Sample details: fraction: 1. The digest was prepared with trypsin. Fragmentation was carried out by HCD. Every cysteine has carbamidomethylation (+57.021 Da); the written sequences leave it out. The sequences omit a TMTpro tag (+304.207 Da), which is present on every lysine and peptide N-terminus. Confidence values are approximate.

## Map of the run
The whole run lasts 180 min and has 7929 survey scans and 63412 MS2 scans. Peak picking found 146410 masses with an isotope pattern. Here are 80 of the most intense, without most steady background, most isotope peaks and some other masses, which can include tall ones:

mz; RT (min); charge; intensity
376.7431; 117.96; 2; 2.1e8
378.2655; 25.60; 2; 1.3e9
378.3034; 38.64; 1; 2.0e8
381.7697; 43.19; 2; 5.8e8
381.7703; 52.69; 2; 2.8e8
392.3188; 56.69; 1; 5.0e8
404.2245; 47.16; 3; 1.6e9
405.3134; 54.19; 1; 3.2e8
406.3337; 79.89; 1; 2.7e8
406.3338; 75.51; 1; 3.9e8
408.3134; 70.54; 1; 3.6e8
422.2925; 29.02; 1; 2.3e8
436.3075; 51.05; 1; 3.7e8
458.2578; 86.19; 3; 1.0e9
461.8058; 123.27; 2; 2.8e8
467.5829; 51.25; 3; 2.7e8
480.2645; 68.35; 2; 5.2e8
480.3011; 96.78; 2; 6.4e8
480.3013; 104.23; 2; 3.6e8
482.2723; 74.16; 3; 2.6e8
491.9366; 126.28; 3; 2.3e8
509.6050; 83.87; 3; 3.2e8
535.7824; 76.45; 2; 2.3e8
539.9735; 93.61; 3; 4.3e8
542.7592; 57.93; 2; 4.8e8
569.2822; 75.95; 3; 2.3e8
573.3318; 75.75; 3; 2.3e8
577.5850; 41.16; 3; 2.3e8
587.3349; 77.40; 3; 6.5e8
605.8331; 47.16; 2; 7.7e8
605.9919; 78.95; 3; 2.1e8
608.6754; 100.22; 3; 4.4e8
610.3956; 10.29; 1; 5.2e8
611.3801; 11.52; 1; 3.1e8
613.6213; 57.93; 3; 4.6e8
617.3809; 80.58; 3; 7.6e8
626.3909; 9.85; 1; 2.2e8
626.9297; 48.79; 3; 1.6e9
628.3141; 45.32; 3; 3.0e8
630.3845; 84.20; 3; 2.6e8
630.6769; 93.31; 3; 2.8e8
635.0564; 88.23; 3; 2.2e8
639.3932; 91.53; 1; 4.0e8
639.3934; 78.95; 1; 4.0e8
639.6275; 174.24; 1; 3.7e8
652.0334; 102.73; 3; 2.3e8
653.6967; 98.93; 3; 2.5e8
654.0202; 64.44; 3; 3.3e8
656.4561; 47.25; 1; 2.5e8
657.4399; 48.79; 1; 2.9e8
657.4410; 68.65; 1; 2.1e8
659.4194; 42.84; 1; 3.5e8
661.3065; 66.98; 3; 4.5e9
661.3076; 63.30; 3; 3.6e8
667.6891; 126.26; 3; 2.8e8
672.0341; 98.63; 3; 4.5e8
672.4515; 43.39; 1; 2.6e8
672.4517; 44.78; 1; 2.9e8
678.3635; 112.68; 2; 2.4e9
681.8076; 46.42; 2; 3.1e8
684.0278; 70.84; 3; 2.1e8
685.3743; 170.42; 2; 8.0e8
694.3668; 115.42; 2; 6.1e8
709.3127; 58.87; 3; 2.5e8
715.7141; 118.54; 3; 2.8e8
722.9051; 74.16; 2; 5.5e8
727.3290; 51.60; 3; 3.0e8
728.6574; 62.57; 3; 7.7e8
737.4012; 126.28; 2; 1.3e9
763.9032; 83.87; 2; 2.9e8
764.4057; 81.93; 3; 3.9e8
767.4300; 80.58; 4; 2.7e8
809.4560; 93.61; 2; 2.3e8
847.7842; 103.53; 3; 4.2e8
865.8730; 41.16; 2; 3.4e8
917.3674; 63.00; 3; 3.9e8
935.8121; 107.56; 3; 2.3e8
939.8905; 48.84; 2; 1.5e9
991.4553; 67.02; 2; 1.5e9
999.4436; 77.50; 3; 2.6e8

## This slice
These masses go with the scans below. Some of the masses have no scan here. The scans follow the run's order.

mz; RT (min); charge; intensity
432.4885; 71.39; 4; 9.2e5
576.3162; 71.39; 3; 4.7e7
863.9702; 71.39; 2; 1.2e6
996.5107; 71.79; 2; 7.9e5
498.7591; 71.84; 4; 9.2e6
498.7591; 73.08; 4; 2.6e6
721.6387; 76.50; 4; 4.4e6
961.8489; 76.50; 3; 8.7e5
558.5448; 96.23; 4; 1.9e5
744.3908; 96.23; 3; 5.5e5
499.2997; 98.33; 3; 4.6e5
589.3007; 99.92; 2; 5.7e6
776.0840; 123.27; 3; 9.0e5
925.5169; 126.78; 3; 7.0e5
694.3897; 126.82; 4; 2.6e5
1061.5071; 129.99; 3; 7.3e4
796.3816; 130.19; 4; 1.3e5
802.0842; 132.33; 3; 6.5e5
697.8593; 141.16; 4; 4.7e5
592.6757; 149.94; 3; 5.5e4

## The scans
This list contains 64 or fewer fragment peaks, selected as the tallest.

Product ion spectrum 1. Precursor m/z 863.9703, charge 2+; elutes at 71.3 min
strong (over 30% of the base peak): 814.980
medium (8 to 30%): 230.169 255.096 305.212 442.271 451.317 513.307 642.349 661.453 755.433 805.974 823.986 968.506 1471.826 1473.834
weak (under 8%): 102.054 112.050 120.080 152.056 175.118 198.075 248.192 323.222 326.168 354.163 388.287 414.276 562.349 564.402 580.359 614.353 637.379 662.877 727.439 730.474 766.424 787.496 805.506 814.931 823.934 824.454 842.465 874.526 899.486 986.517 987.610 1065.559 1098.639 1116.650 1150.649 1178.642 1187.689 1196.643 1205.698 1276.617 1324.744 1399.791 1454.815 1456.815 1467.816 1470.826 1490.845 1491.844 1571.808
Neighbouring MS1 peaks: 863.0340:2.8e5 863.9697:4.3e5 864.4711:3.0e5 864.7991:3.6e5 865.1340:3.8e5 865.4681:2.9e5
Peptide call: HAELSGS(+79.97)PLK
Confidence in the match: near certain
Assigned peaks: 102.054 (imm. E) | 305.212 (intact tag) | 414.276 (a1) | 442.271 (b1) | 451.317 (y1) | 513.307 (b2) | 564.402 (y2) | 614.353 (a3) | 642.349 (b3) | 661.453 (y3) | 727.439 (a4) | 730.474 (y4-98) | 755.433 (b4) | 787.496 (y5-98) | 814.980 (precursor-98^2) | 824.454 (b5-18) | 842.465 (b5) | 874.526 (y6-98) | 899.486 (b6) | 968.506 (b7-98) | 987.610 (y7-98) | 1065.559 (b8-98) | 1116.650 (y8-98) | 1178.642 (b9-98) | 1187.689 (y9-98) | 1276.617 (b9)

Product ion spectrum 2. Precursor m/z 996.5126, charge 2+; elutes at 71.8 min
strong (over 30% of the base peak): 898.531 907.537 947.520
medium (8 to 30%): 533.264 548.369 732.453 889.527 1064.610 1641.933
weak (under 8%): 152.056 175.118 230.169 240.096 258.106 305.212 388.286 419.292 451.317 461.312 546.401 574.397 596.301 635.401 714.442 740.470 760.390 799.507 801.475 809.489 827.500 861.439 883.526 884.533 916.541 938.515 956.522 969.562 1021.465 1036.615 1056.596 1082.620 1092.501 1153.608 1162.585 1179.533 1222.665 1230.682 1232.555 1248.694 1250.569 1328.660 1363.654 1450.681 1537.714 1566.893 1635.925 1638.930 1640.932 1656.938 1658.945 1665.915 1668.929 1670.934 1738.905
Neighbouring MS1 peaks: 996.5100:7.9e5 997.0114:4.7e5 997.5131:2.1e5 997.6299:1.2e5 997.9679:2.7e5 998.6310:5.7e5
Peptide call: RLPS(+79.97)SPAS(+79.97)PSPK
Confidence in the match: very likely
Close rivals: RLPSS(+79.97)PAS(+79.97)PSPK (long shot)
These differ only in where the modification sits.
Assigned peaks (top candidate): 305.212 (intact tag) | 451.317 (y1) | 461.312 (b1) | 546.401 (a2) | 548.369 (y2) | 574.397 (b2) | 635.401 (y3) | 714.442 (y4-18) | 732.453 (y4) | 740.470 (b4-98) | 801.475 (y5-98) | 827.500 (b5-98) | 947.520 (precursor-98^2) | 969.562 (y7-98) | 1056.596 (y8-98) | 1162.585 (b8-98)

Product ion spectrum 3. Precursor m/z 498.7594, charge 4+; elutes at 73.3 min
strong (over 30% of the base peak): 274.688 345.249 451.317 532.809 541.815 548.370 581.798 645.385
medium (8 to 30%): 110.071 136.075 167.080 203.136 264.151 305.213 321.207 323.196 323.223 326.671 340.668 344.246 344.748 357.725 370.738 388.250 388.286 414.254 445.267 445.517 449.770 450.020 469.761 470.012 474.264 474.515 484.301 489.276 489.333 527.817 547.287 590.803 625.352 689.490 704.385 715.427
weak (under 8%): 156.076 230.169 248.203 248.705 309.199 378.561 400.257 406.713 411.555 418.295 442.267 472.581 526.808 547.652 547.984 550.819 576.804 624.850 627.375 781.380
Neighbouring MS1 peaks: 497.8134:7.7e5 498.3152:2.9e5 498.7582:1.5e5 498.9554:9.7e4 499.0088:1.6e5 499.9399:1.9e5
Peptide call: RLPS(+79.97)SPASPS(+79.97)PK
Confidence in the match: likely
Close rivals: RLPSS(+79.97)PASPS(+79.97)PK (long shot)
These differ only in where the modification sits.
Assigned peaks (top candidate): 274.688 (y2^2) | 305.213 (intact tag) | 309.199 (y3-98^2) | 357.725 (y4-98^2) | 370.738 (b4-98^2) | 406.713 (y4^2) | 414.254 (b5-98^2) | 451.317 (y1) | 474.264 (precursor-98^4) | 474.515 (precursor-98^4 13C) | 541.815 (b8-98^2) | 547.287 (b7^2) | 548.370 (y2) | 581.798 (b8-18^2) | 590.803 (b8^2)

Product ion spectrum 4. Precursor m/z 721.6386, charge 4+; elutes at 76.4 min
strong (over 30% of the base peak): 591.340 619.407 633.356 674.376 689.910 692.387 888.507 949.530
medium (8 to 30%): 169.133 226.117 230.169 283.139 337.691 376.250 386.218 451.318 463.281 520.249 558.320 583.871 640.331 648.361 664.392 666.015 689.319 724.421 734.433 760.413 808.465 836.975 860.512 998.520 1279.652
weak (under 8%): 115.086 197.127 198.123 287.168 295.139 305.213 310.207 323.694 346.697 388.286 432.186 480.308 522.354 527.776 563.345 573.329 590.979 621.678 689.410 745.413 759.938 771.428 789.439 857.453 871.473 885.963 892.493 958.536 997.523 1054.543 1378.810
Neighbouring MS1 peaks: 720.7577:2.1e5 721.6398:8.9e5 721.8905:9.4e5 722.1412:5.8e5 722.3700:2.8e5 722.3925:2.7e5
Peptide call: ASQTPVPQGPAS(+79.97)PDKDPAK
Confidence in the match: near certain
Assigned peaks: 169.133 (internal PV-28) | 197.127 (internal PV) | 198.123 (internal PQ-28) | 226.117 (internal PQ) | 283.139 (internal PQG) | 305.213 (intact tag) | 310.207 (y3^2) | 376.250 (b1) | 451.318 (y1) | 463.281 (b2) | 522.354 (y2) | 563.345 (a3) | 573.329 (b3-18) | 583.871 (y5^2) | 590.979 (y11^3) | 591.340 (b3) | 619.407 (y3) | 664.392 (a4) | 666.015 (y13^3) | 674.376 (b4-18) | 689.910 (y7^2) | 692.387 (b4) | 724.421 (y8-98^2) | 734.433 (y4) | 759.938 (y9-98^2) | 760.413 (internal PDKD) | 771.428 (b5-18) | 789.439 (b5) | 808.465 (y10-98^2) | 836.975 (y11-98^2) | 857.453 (y10^2) | 860.512 (a6) | 871.473 (b6-17) | 885.963 (y11^2) | 888.507 (b6) | 949.530 (y13-98^2) | 998.520 (y13^2) | 1378.810 (y7)

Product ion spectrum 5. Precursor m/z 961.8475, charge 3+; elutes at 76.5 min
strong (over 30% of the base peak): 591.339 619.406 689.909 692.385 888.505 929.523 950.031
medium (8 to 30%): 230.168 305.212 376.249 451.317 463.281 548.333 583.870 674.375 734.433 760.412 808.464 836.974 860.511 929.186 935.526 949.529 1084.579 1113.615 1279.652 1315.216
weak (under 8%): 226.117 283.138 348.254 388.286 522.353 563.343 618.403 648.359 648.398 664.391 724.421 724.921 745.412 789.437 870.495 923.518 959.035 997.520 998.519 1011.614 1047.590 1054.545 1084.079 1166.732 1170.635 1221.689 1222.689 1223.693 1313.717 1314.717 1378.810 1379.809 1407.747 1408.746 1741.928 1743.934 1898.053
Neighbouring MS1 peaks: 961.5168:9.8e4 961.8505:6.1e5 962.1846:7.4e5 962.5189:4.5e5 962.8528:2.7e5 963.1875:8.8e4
The same neutral mass as scan 4, at another charge and at about the same time. The peaks in common include that scan's y1, y2, y3, y4, y5^2, y7, y7^2 and y13^2.
Peptide call: ASQTPVPQGPAS(+79.97)PDKDPAK
Confidence in the match: near certain
Assigned peaks: 226.117 (internal PQ) | 283.138 (internal PQG) | 305.212 (intact tag) | 348.254 (a1) | 376.249 (b1) | 451.317 (y1) | 463.281 (b2) | 522.353 (y2) | 548.333 (internal DK) | 563.343 (a3) | 583.870 (y5^2) | 591.339 (b3) | 619.406 (y3) | 664.391 (a4) | 674.375 (b4-18) | 689.909 (y7^2) | 692.385 (b4) | 724.421 (y8-98^2) | 724.921 (y8-98^2 13C) | 734.433 (y4) | 760.412 (internal PDKD) | 789.437 (b5) | 808.464 (y10-98^2) | 836.974 (y11-98^2) | 860.511 (a6) | 870.495 (b6-18) | 888.505 (b6) | 929.186 (precursor-98^3) | 949.529 (y13-98^2) | 950.031 (y13-98^2 13C) | 998.519 (y13^2) | 1047.590 (y15-98^2) | 1084.079 (b16-98^2) | 1084.579 (b16-98^2 13C) | 1113.615 (b8) | 1166.732 (y5) | 1170.635 (b9) | 1378.810 (y7) | 1379.809 (y7 13C) | 1407.747 (b12-98) | 1408.746 (b12-98 13C) | 1898.053 (y13-98)

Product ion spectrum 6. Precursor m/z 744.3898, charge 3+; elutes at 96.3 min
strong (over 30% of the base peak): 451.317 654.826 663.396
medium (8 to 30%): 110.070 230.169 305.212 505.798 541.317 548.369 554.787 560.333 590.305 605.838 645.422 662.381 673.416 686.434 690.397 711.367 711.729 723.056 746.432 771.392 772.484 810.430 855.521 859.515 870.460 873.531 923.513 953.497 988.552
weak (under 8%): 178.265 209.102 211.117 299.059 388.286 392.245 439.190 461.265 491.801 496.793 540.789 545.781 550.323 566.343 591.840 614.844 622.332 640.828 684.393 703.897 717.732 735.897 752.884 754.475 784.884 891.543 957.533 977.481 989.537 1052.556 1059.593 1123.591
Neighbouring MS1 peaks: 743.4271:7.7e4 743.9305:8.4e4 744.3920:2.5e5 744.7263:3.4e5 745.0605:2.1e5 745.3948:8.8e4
Peptide call: SS(+79.97)VLVTHAELM(+15.99)PDK
Confidence in the match: very likely
Close rivals: S(+79.97)SVLVTHAELM(+15.99)PDK (long shot)
These differ only in where the modification sits.
Assigned peaks (top candidate): 110.070 (imm. H) | 209.102 (internal HA) | 305.212 (intact tag) | 392.245 (b1) | 439.190 (internal THAE) | 451.317 (y1) | 461.265 (b2-98) | 505.798 (b7-98^2) | 541.317 (b8-98^2) | 545.781 (b7-18^2) | 554.787 (b7^2) | 560.333 (b3-98) | 566.343 (y2) | 590.305 (b8^2) | 605.838 (b9-98^2) | 654.826 (b9^2) | 662.381 (b10-98^2) | 663.396 (y3) | 673.416 (b4-98) | 711.367 (b10^2) | 711.729 (precursor-98^3) | 723.056 (precursor-64^3) | 735.897 (b11-98^2) | 746.432 (y4-64) | 771.392 (b4) | 772.484 (b5-98) | 784.884 (b11^2) | 810.430 (y4) | 859.515 (y5-64) | 870.460 (b5) | 873.531 (b6-98) | 923.513 (y5) | 953.497 (b6-18) | 988.552 (y6-64) | 1052.556 (y6) | 1059.593 (y7-64) | 1123.591 (y7)

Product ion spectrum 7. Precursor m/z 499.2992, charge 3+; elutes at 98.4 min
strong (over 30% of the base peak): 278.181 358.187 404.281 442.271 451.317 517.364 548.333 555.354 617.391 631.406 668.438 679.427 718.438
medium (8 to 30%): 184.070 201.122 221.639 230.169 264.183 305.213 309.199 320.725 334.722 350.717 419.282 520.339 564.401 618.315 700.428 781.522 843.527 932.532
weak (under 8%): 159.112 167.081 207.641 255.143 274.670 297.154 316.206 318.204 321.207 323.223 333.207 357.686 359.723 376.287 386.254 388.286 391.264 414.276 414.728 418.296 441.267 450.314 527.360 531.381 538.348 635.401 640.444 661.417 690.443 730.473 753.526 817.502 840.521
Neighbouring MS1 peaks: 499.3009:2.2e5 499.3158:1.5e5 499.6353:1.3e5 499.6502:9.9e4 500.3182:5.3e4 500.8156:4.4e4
Peptide call: HLLLPS(+79.97)K
Confidence in the match: near certain
Assigned peaks: 221.639 (b1^2) | 278.181 (b2^2) | 305.213 (intact tag) | 309.199 (y3-98^2) | 334.722 (b3^2) | 358.187 (y3^2) | 391.264 (b4^2) | 414.276 (a1) | 414.728 (y4^2) | 442.271 (b1) | 451.317 (y1) | 520.339 (y2-98) | 527.360 (a2) | 555.354 (b2) | 617.391 (y3-98) | 618.315 (y2) | 640.444 (a3) | 668.438 (b3) | 730.473 (y4-98) | 753.526 (a4) | 781.522 (b4)

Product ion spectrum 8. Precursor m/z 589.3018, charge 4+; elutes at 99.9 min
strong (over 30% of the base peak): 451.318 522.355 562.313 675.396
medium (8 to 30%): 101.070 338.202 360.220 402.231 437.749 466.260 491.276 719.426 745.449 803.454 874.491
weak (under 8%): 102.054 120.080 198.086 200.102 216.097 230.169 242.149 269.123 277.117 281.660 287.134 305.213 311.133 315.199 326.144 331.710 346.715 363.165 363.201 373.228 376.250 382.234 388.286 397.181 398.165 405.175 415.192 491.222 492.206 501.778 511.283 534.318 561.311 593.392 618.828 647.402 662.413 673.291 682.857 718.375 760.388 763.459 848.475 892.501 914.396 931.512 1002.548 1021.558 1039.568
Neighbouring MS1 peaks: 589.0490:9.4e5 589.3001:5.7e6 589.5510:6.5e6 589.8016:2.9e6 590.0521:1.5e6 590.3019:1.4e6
Peptide call: ADALQAGASQFETS(+79.97)AAK
Confidence in the match: near certain
Assigned peaks: 101.070 (imm. Q) | 102.054 (imm. E) | 120.080 (imm. F) | 198.086 (internal SQ-18) | 200.102 (internal QA) | 216.097 (internal SQ) | 242.149 (internal LQ) | 269.123 (internal ASQ-18) | 277.117 (internal FE) | 287.134 (internal ASQ) | 305.213 (intact tag) | 331.710 (y4-98^2) | 363.165 (internal SQF) | 376.250 (b1) | 382.234 (y5-98^2) | 405.175 (internal QFE) | 451.318 (y1) | 491.276 (b2) | 492.206 (internal SQFE) | 522.355 (y2) | 534.318 (a3) | 562.313 (b3) | 593.392 (y3) | 647.402 (a4) | 662.413 (y4-98) | 675.396 (b4) | 760.388 (y4) | 763.459 (y5-98) | 803.454 (b5) | 874.491 (b6) | 892.501 (y6-98) | 931.512 (b7) | 1002.548 (b8) | 1039.568 (y7-98)

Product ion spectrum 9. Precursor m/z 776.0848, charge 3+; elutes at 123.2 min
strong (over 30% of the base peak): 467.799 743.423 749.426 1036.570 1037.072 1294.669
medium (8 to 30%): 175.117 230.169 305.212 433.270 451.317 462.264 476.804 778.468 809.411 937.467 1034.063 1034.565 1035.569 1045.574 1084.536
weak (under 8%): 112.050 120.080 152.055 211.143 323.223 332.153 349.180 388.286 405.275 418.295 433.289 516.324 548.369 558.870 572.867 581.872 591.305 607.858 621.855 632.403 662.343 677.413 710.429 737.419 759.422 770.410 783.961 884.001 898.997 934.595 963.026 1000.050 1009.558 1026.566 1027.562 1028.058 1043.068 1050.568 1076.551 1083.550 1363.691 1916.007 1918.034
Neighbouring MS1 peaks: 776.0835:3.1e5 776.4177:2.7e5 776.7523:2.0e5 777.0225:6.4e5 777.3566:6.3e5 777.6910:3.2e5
Peptide call: QKS(+79.97)PLFQFAEISSR
Confidence in the match: near certain
Assigned peaks: 120.080 (imm. F) | 175.117 (y1) | 211.143 (internal PL) | 305.212 (intact tag) | 332.153 (y3-17) | 349.180 (y3) | 405.275 (a1) | 433.270 (b1) | 433.289 (b2^2) | 462.264 (y4) | 467.799 (b3-98^2) | 516.324 (b4-98^2) | 572.867 (b5-98^2) | 591.305 (y5) | 621.855 (b5^2) | 662.343 (y6) | 710.429 (b7-98^2) | 743.423 (precursor-98^3) | 759.422 (b7^2) | 770.410 (precursor-17^3) | 783.961 (b8-98^2) | 809.411 (y7) | 884.001 (b10-98^2) | 934.595 (b3-98) | 937.467 (y8) | 1084.536 (y9) | 1294.669 (y11) | 1363.691 (y12-98)

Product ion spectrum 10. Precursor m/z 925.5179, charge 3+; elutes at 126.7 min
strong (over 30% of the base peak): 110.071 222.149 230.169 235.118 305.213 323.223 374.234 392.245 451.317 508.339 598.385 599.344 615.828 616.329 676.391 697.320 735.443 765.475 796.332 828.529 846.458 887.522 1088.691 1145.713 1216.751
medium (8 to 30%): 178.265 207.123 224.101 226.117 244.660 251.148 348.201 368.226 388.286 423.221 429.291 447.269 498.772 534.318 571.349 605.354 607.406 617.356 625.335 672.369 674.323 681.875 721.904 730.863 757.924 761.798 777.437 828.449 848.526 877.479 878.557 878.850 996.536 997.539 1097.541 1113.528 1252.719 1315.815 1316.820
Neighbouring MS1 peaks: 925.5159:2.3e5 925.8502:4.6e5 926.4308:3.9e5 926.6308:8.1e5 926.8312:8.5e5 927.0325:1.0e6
Peptide call: SAAAATS(+79.97)PAPHLVAGPLLGTVGK
Confidence in the match: very likely
Assigned peaks: 110.071 (imm. H) | 226.117 (internal AGP) | 305.213 (intact tag) | 348.201 (internal PHL) | 374.234 (y5-18^2) | 392.245 (b1) | 447.269 (internal PHLV) | 451.317 (y1) | 508.339 (y2) | 534.318 (b3) | 605.354 (b4) | 607.406 (y3) | 676.391 (b5) | 765.475 (y5) | 777.437 (b6) | 846.458 (b7-98) | 878.557 (y6) | 996.536 (b18-18^2) | 1088.691 (y8) | 1145.713 (y9) | 1216.751 (y10) | 1315.815 (y11) | 1316.820 (y11 13C)

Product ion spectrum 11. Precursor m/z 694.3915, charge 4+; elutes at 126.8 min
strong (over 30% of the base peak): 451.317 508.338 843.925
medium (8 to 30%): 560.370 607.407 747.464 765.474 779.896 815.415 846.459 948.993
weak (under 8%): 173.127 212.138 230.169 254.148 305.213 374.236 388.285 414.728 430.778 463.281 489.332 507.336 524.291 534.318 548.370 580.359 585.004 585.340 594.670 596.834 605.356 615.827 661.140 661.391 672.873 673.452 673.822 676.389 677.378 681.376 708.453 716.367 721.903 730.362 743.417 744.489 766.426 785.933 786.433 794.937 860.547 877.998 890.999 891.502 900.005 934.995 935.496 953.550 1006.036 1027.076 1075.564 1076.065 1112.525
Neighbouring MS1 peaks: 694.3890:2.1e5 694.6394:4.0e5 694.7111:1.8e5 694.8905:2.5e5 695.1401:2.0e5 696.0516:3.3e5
Same neutral mass as scan 10, in a different charge state and at about the same time. The peaks in common include scan 10's b3, b4, b5, y1, y2, y3 and y5.
Peptide call: SAAAATS(+79.97)PAPHLVAGPLLGTVGK
Confidence in the match: very likely
Close rivals: SAAAAT(+79.97)SPAPHLVAGPLLGTVGK (long shot)
These differ only in where the modification sits.
Assigned peaks (top candidate): 305.213 (intact tag) | 374.236 (y5-18^2) | 430.778 (y6-18^2) | 451.317 (y1) | 463.281 (b2) | 508.338 (y2) | 534.318 (b3) | 605.356 (b4) | 607.407 (y3) | 673.822 (b11^2) | 676.389 (b5) | 681.376 (b12-98^2) | 708.453 (y4) | 730.362 (b12^2) | 747.464 (y5-18) | 765.474 (y5) | 766.426 (b14-98^2) | 779.896 (b13^2) | 794.937 (b15-98^2) | 815.415 (b14^2) | 843.925 (b15^2) | 846.459 (b7-98) | 860.547 (y6-18) | 900.005 (b17-98^2) | 948.993 (b17^2) | 1075.564 (b20-18^2) | 1076.065 (b20-18^2 13C) | 1112.525 (b9)

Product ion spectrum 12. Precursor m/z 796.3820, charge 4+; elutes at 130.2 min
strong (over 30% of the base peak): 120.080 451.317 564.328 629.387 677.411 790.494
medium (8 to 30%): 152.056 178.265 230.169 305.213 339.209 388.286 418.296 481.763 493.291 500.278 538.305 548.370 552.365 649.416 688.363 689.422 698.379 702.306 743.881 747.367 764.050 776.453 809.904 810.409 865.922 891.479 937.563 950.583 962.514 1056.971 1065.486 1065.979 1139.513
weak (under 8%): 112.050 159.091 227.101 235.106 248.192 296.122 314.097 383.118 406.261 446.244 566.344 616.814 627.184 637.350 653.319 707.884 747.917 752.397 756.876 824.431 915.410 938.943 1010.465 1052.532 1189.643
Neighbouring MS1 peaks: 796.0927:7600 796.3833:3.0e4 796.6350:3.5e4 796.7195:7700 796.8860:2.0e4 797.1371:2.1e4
Peptide call: TSALLFSS(+79.97)DEEDQWNIADSHTK
Confidence in the match: toss-up
Close rivals: TSALLFS(+79.97)SDEEDQWNIADSHTK (toss-up)
These differ only in where the modification sits.
Assigned peaks (top candidate): 120.080 (imm. F) | 159.091 (imm. W) | 235.106 (internal FS) | 305.213 (intact tag) | 406.261 (b1) | 446.244 (y5^2) | 451.317 (y1) | 481.763 (y6^2) | 493.291 (b2) | 538.305 (y7^2) | 552.365 (y2) | 564.328 (b3) | 649.416 (a4) | 677.411 (b4) | 688.363 (y9^2) | 689.422 (y3) | 743.881 (y10-17^2) | 752.397 (y10^2) | 776.453 (y4) | 790.494 (b5) | 809.904 (y11^2) | 810.409 (y11^2 13C) | 865.922 (y12-17^2) | 891.479 (y5) | 937.563 (b6) | 938.943 (y13^2) | 962.514 (y6) | 1189.643 (y8)

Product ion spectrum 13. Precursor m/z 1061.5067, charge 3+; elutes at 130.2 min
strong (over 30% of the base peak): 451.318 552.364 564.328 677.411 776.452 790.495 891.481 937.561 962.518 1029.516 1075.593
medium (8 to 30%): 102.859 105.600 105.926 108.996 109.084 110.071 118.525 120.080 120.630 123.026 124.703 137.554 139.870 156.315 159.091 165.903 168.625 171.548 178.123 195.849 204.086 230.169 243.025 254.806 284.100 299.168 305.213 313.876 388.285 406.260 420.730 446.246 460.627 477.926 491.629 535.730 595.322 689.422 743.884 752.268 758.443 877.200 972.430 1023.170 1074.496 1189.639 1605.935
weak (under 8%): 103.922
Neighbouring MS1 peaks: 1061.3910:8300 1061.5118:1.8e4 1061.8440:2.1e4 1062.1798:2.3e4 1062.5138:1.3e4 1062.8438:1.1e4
Peptide call: TSALLFSS(+79.97)DEEDQWNIADSHTK
Confidence in the match: likely
Close rivals: TSALLFS(+79.97)SDEEDQWNIADSHTK (long shot)
These differ only in where the modification sits.
Assigned peaks (top candidate): 110.071 (imm. H) | 120.080 (imm. F) | 159.091 (imm. W) | 299.168 (internal NIA) | 305.213 (intact tag) | 406.260 (b1) | 446.246 (y5^2) | 451.318 (y1) | 552.364 (y2) | 564.328 (b3) | 595.322 (y8^2) | 677.411 (b4) | 689.422 (y3) | 743.884 (y10-17^2) | 758.443 (y4-18) | 776.452 (y4) | 790.495 (b5) | 891.481 (y5) | 937.561 (b6) | 962.518 (y6) | 1074.496 (y16-98^2) | 1075.593 (y7) | 1189.639 (y8)

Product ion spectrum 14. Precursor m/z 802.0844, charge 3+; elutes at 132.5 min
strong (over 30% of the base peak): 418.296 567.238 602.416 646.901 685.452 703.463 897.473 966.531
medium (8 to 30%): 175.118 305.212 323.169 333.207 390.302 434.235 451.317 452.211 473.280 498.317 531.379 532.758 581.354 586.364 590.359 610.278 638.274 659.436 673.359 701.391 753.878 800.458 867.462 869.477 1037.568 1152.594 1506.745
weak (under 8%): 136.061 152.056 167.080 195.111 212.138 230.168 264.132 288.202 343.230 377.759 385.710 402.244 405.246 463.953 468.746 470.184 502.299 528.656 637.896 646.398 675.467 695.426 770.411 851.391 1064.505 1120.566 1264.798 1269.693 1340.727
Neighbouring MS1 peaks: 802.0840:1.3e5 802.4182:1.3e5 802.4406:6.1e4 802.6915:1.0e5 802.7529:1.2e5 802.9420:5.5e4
Peptide call: ILATPPQEDAPS(+79.97)VDIANIR
Confidence in the match: near certain
Assigned peaks: 175.118 (y1) | 195.111 (internal PP) | 288.202 (y2) | 305.212 (intact tag) | 323.169 (internal PPQ) | 390.302 (a1) | 402.244 (y3) | 418.296 (b1) | 452.211 (internal PPQE) | 470.184 (internal PQED) | 473.280 (y4) | 531.379 (b2) | 532.758 (y9^2) | 567.238 (internal PPQED) | 586.364 (y5) | 602.416 (b3) | 638.274 (internal PPQEDA) | 675.467 (a4) | 685.452 (b4-18) | 701.391 (y6) | 703.463 (b4) | 753.878 (y14-98^2) | 800.458 (y7) | 851.391 (y15^2) | 869.477 (y8-98) | 966.531 (y9-98) | 1037.568 (y10-98) | 1064.505 (y9) | 1152.594 (y11-98) | 1269.693 (b9) | 1340.727 (b10) | 1506.745 (y14-98)

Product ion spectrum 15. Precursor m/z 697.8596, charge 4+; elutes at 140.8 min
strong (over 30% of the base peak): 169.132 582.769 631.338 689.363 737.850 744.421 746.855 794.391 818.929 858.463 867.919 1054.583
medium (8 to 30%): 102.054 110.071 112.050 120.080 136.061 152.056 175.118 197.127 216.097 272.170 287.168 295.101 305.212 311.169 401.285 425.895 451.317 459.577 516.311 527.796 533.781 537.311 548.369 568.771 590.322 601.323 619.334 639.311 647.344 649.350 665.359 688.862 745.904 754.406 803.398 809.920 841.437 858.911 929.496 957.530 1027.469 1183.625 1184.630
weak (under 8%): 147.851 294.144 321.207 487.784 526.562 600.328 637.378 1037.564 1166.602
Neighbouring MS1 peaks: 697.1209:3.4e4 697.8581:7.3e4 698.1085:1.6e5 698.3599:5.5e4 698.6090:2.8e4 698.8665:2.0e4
Peptide call: S(+79.97)SSAPNVHINTIEPVNIDDLIR
Confidence in the match: toss-up
Close rivals: SSS(+79.97)APNVHINTIEPVNIDDLIR (long shot); SS(+79.97)SAPNVHINTIEPVNIDDLIR (long shot)
These differ only in where the modification sits.
Assigned peaks (top candidate): 102.054 (imm. E) | 110.071 (imm. H) | 169.132 (internal PV-28) | 175.118 (y1) | 197.127 (internal PV) | 216.097 (internal NT) | 305.212 (intact tag) | 311.169 (internal PNV) | 401.285 (y3) | 516.311 (y4) | 527.796 (y9^2) | 533.781 (b8-98^2) | 582.769 (b8^2) | 590.322 (b9-98^2) | 619.334 (b4-98) | 631.338 (y5) | 639.311 (b9^2) | 647.344 (b10-98^2) | 737.850 (b11-18^2) | 744.421 (y6) | 746.855 (b11^2) | 754.406 (b12-98^2) | 794.391 (b12-18^2) | 803.398 (b12^2) | 818.929 (b13-98^2) | 841.437 (y7-17) | 858.463 (y7) | 858.911 (b13-18^2) | 867.919 (b13^2) | 929.496 (b7-98) | 957.530 (y8) | 1027.469 (b7) | 1037.564 (y9-17) | 1054.583 (y9) | 1166.602 (y10-17) | 1183.625 (y10) | 1184.630 (y10 13C)

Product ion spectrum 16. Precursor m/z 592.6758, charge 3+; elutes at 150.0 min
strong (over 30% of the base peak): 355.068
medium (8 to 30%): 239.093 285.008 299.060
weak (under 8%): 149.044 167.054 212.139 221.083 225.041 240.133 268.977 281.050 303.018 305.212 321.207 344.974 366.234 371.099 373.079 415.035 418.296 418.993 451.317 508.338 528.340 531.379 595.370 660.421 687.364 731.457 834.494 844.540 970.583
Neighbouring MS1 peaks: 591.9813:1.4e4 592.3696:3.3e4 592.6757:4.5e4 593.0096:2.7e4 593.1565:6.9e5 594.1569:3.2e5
Peptide call: LLEAIGS(+79.97)LSGK
Confidence in the match: very likely
Assigned peaks: 305.212 (intact tag) | 418.296 (b1) | 451.317 (y1) | 508.338 (y2) | 531.379 (b2) | 595.370 (y3) | 660.421 (b3) | 731.457 (b4) | 834.494 (y6-98) | 844.540 (b5) | 970.583 (b7-98)

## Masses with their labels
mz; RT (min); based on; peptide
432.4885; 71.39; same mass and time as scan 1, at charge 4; HAELSGS(+79.97)PLK
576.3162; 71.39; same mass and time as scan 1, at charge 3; HAELSGS(+79.97)PLK
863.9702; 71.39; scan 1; HAELSGS(+79.97)PLK
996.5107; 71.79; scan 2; RLPS(+79.97)SPAS(+79.97)PSPK (site uncertain)
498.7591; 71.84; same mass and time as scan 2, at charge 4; RLPS(+79.97)SPAS(+79.97)PSPK (site uncertain)
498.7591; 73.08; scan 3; RLPS(+79.97)SPASPS(+79.97)PK (site uncertain)
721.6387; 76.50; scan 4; ASQTPVPQGPAS(+79.97)PDKDPAK
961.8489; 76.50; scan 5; ASQTPVPQGPAS(+79.97)PDKDPAK
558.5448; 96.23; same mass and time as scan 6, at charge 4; SS(+79.97)VLVTHAELM(+15.99)PDK (site uncertain)
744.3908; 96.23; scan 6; SS(+79.97)VLVTHAELM(+15.99)PDK (site uncertain)
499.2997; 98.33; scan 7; HLLLPS(+79.97)K
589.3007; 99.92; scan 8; ADALQAGASQFETS(+79.97)AAK
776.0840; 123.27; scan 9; QKS(+79.97)PLFQFAEISSR
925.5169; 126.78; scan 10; SAAAATS(+79.97)PAPHLVAGPLLGTVGK
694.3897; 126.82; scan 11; SAAAATS(+79.97)PAPHLVAGPLLGTVGK (site uncertain)
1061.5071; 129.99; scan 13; TSALLFSS(+79.97)DEEDQWNIADSHTK (site uncertain)
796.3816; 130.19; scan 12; TSALLFSS(+79.97)DEEDQWNIADSHTK (site uncertain)
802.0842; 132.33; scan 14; ILATPPQEDAPS(+79.97)VDIANIR
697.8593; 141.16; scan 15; S(+79.97)SSAPNVHINTIEPVNIDDLIR (site uncertain)
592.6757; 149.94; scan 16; LLEAIGS(+79.97)LSGK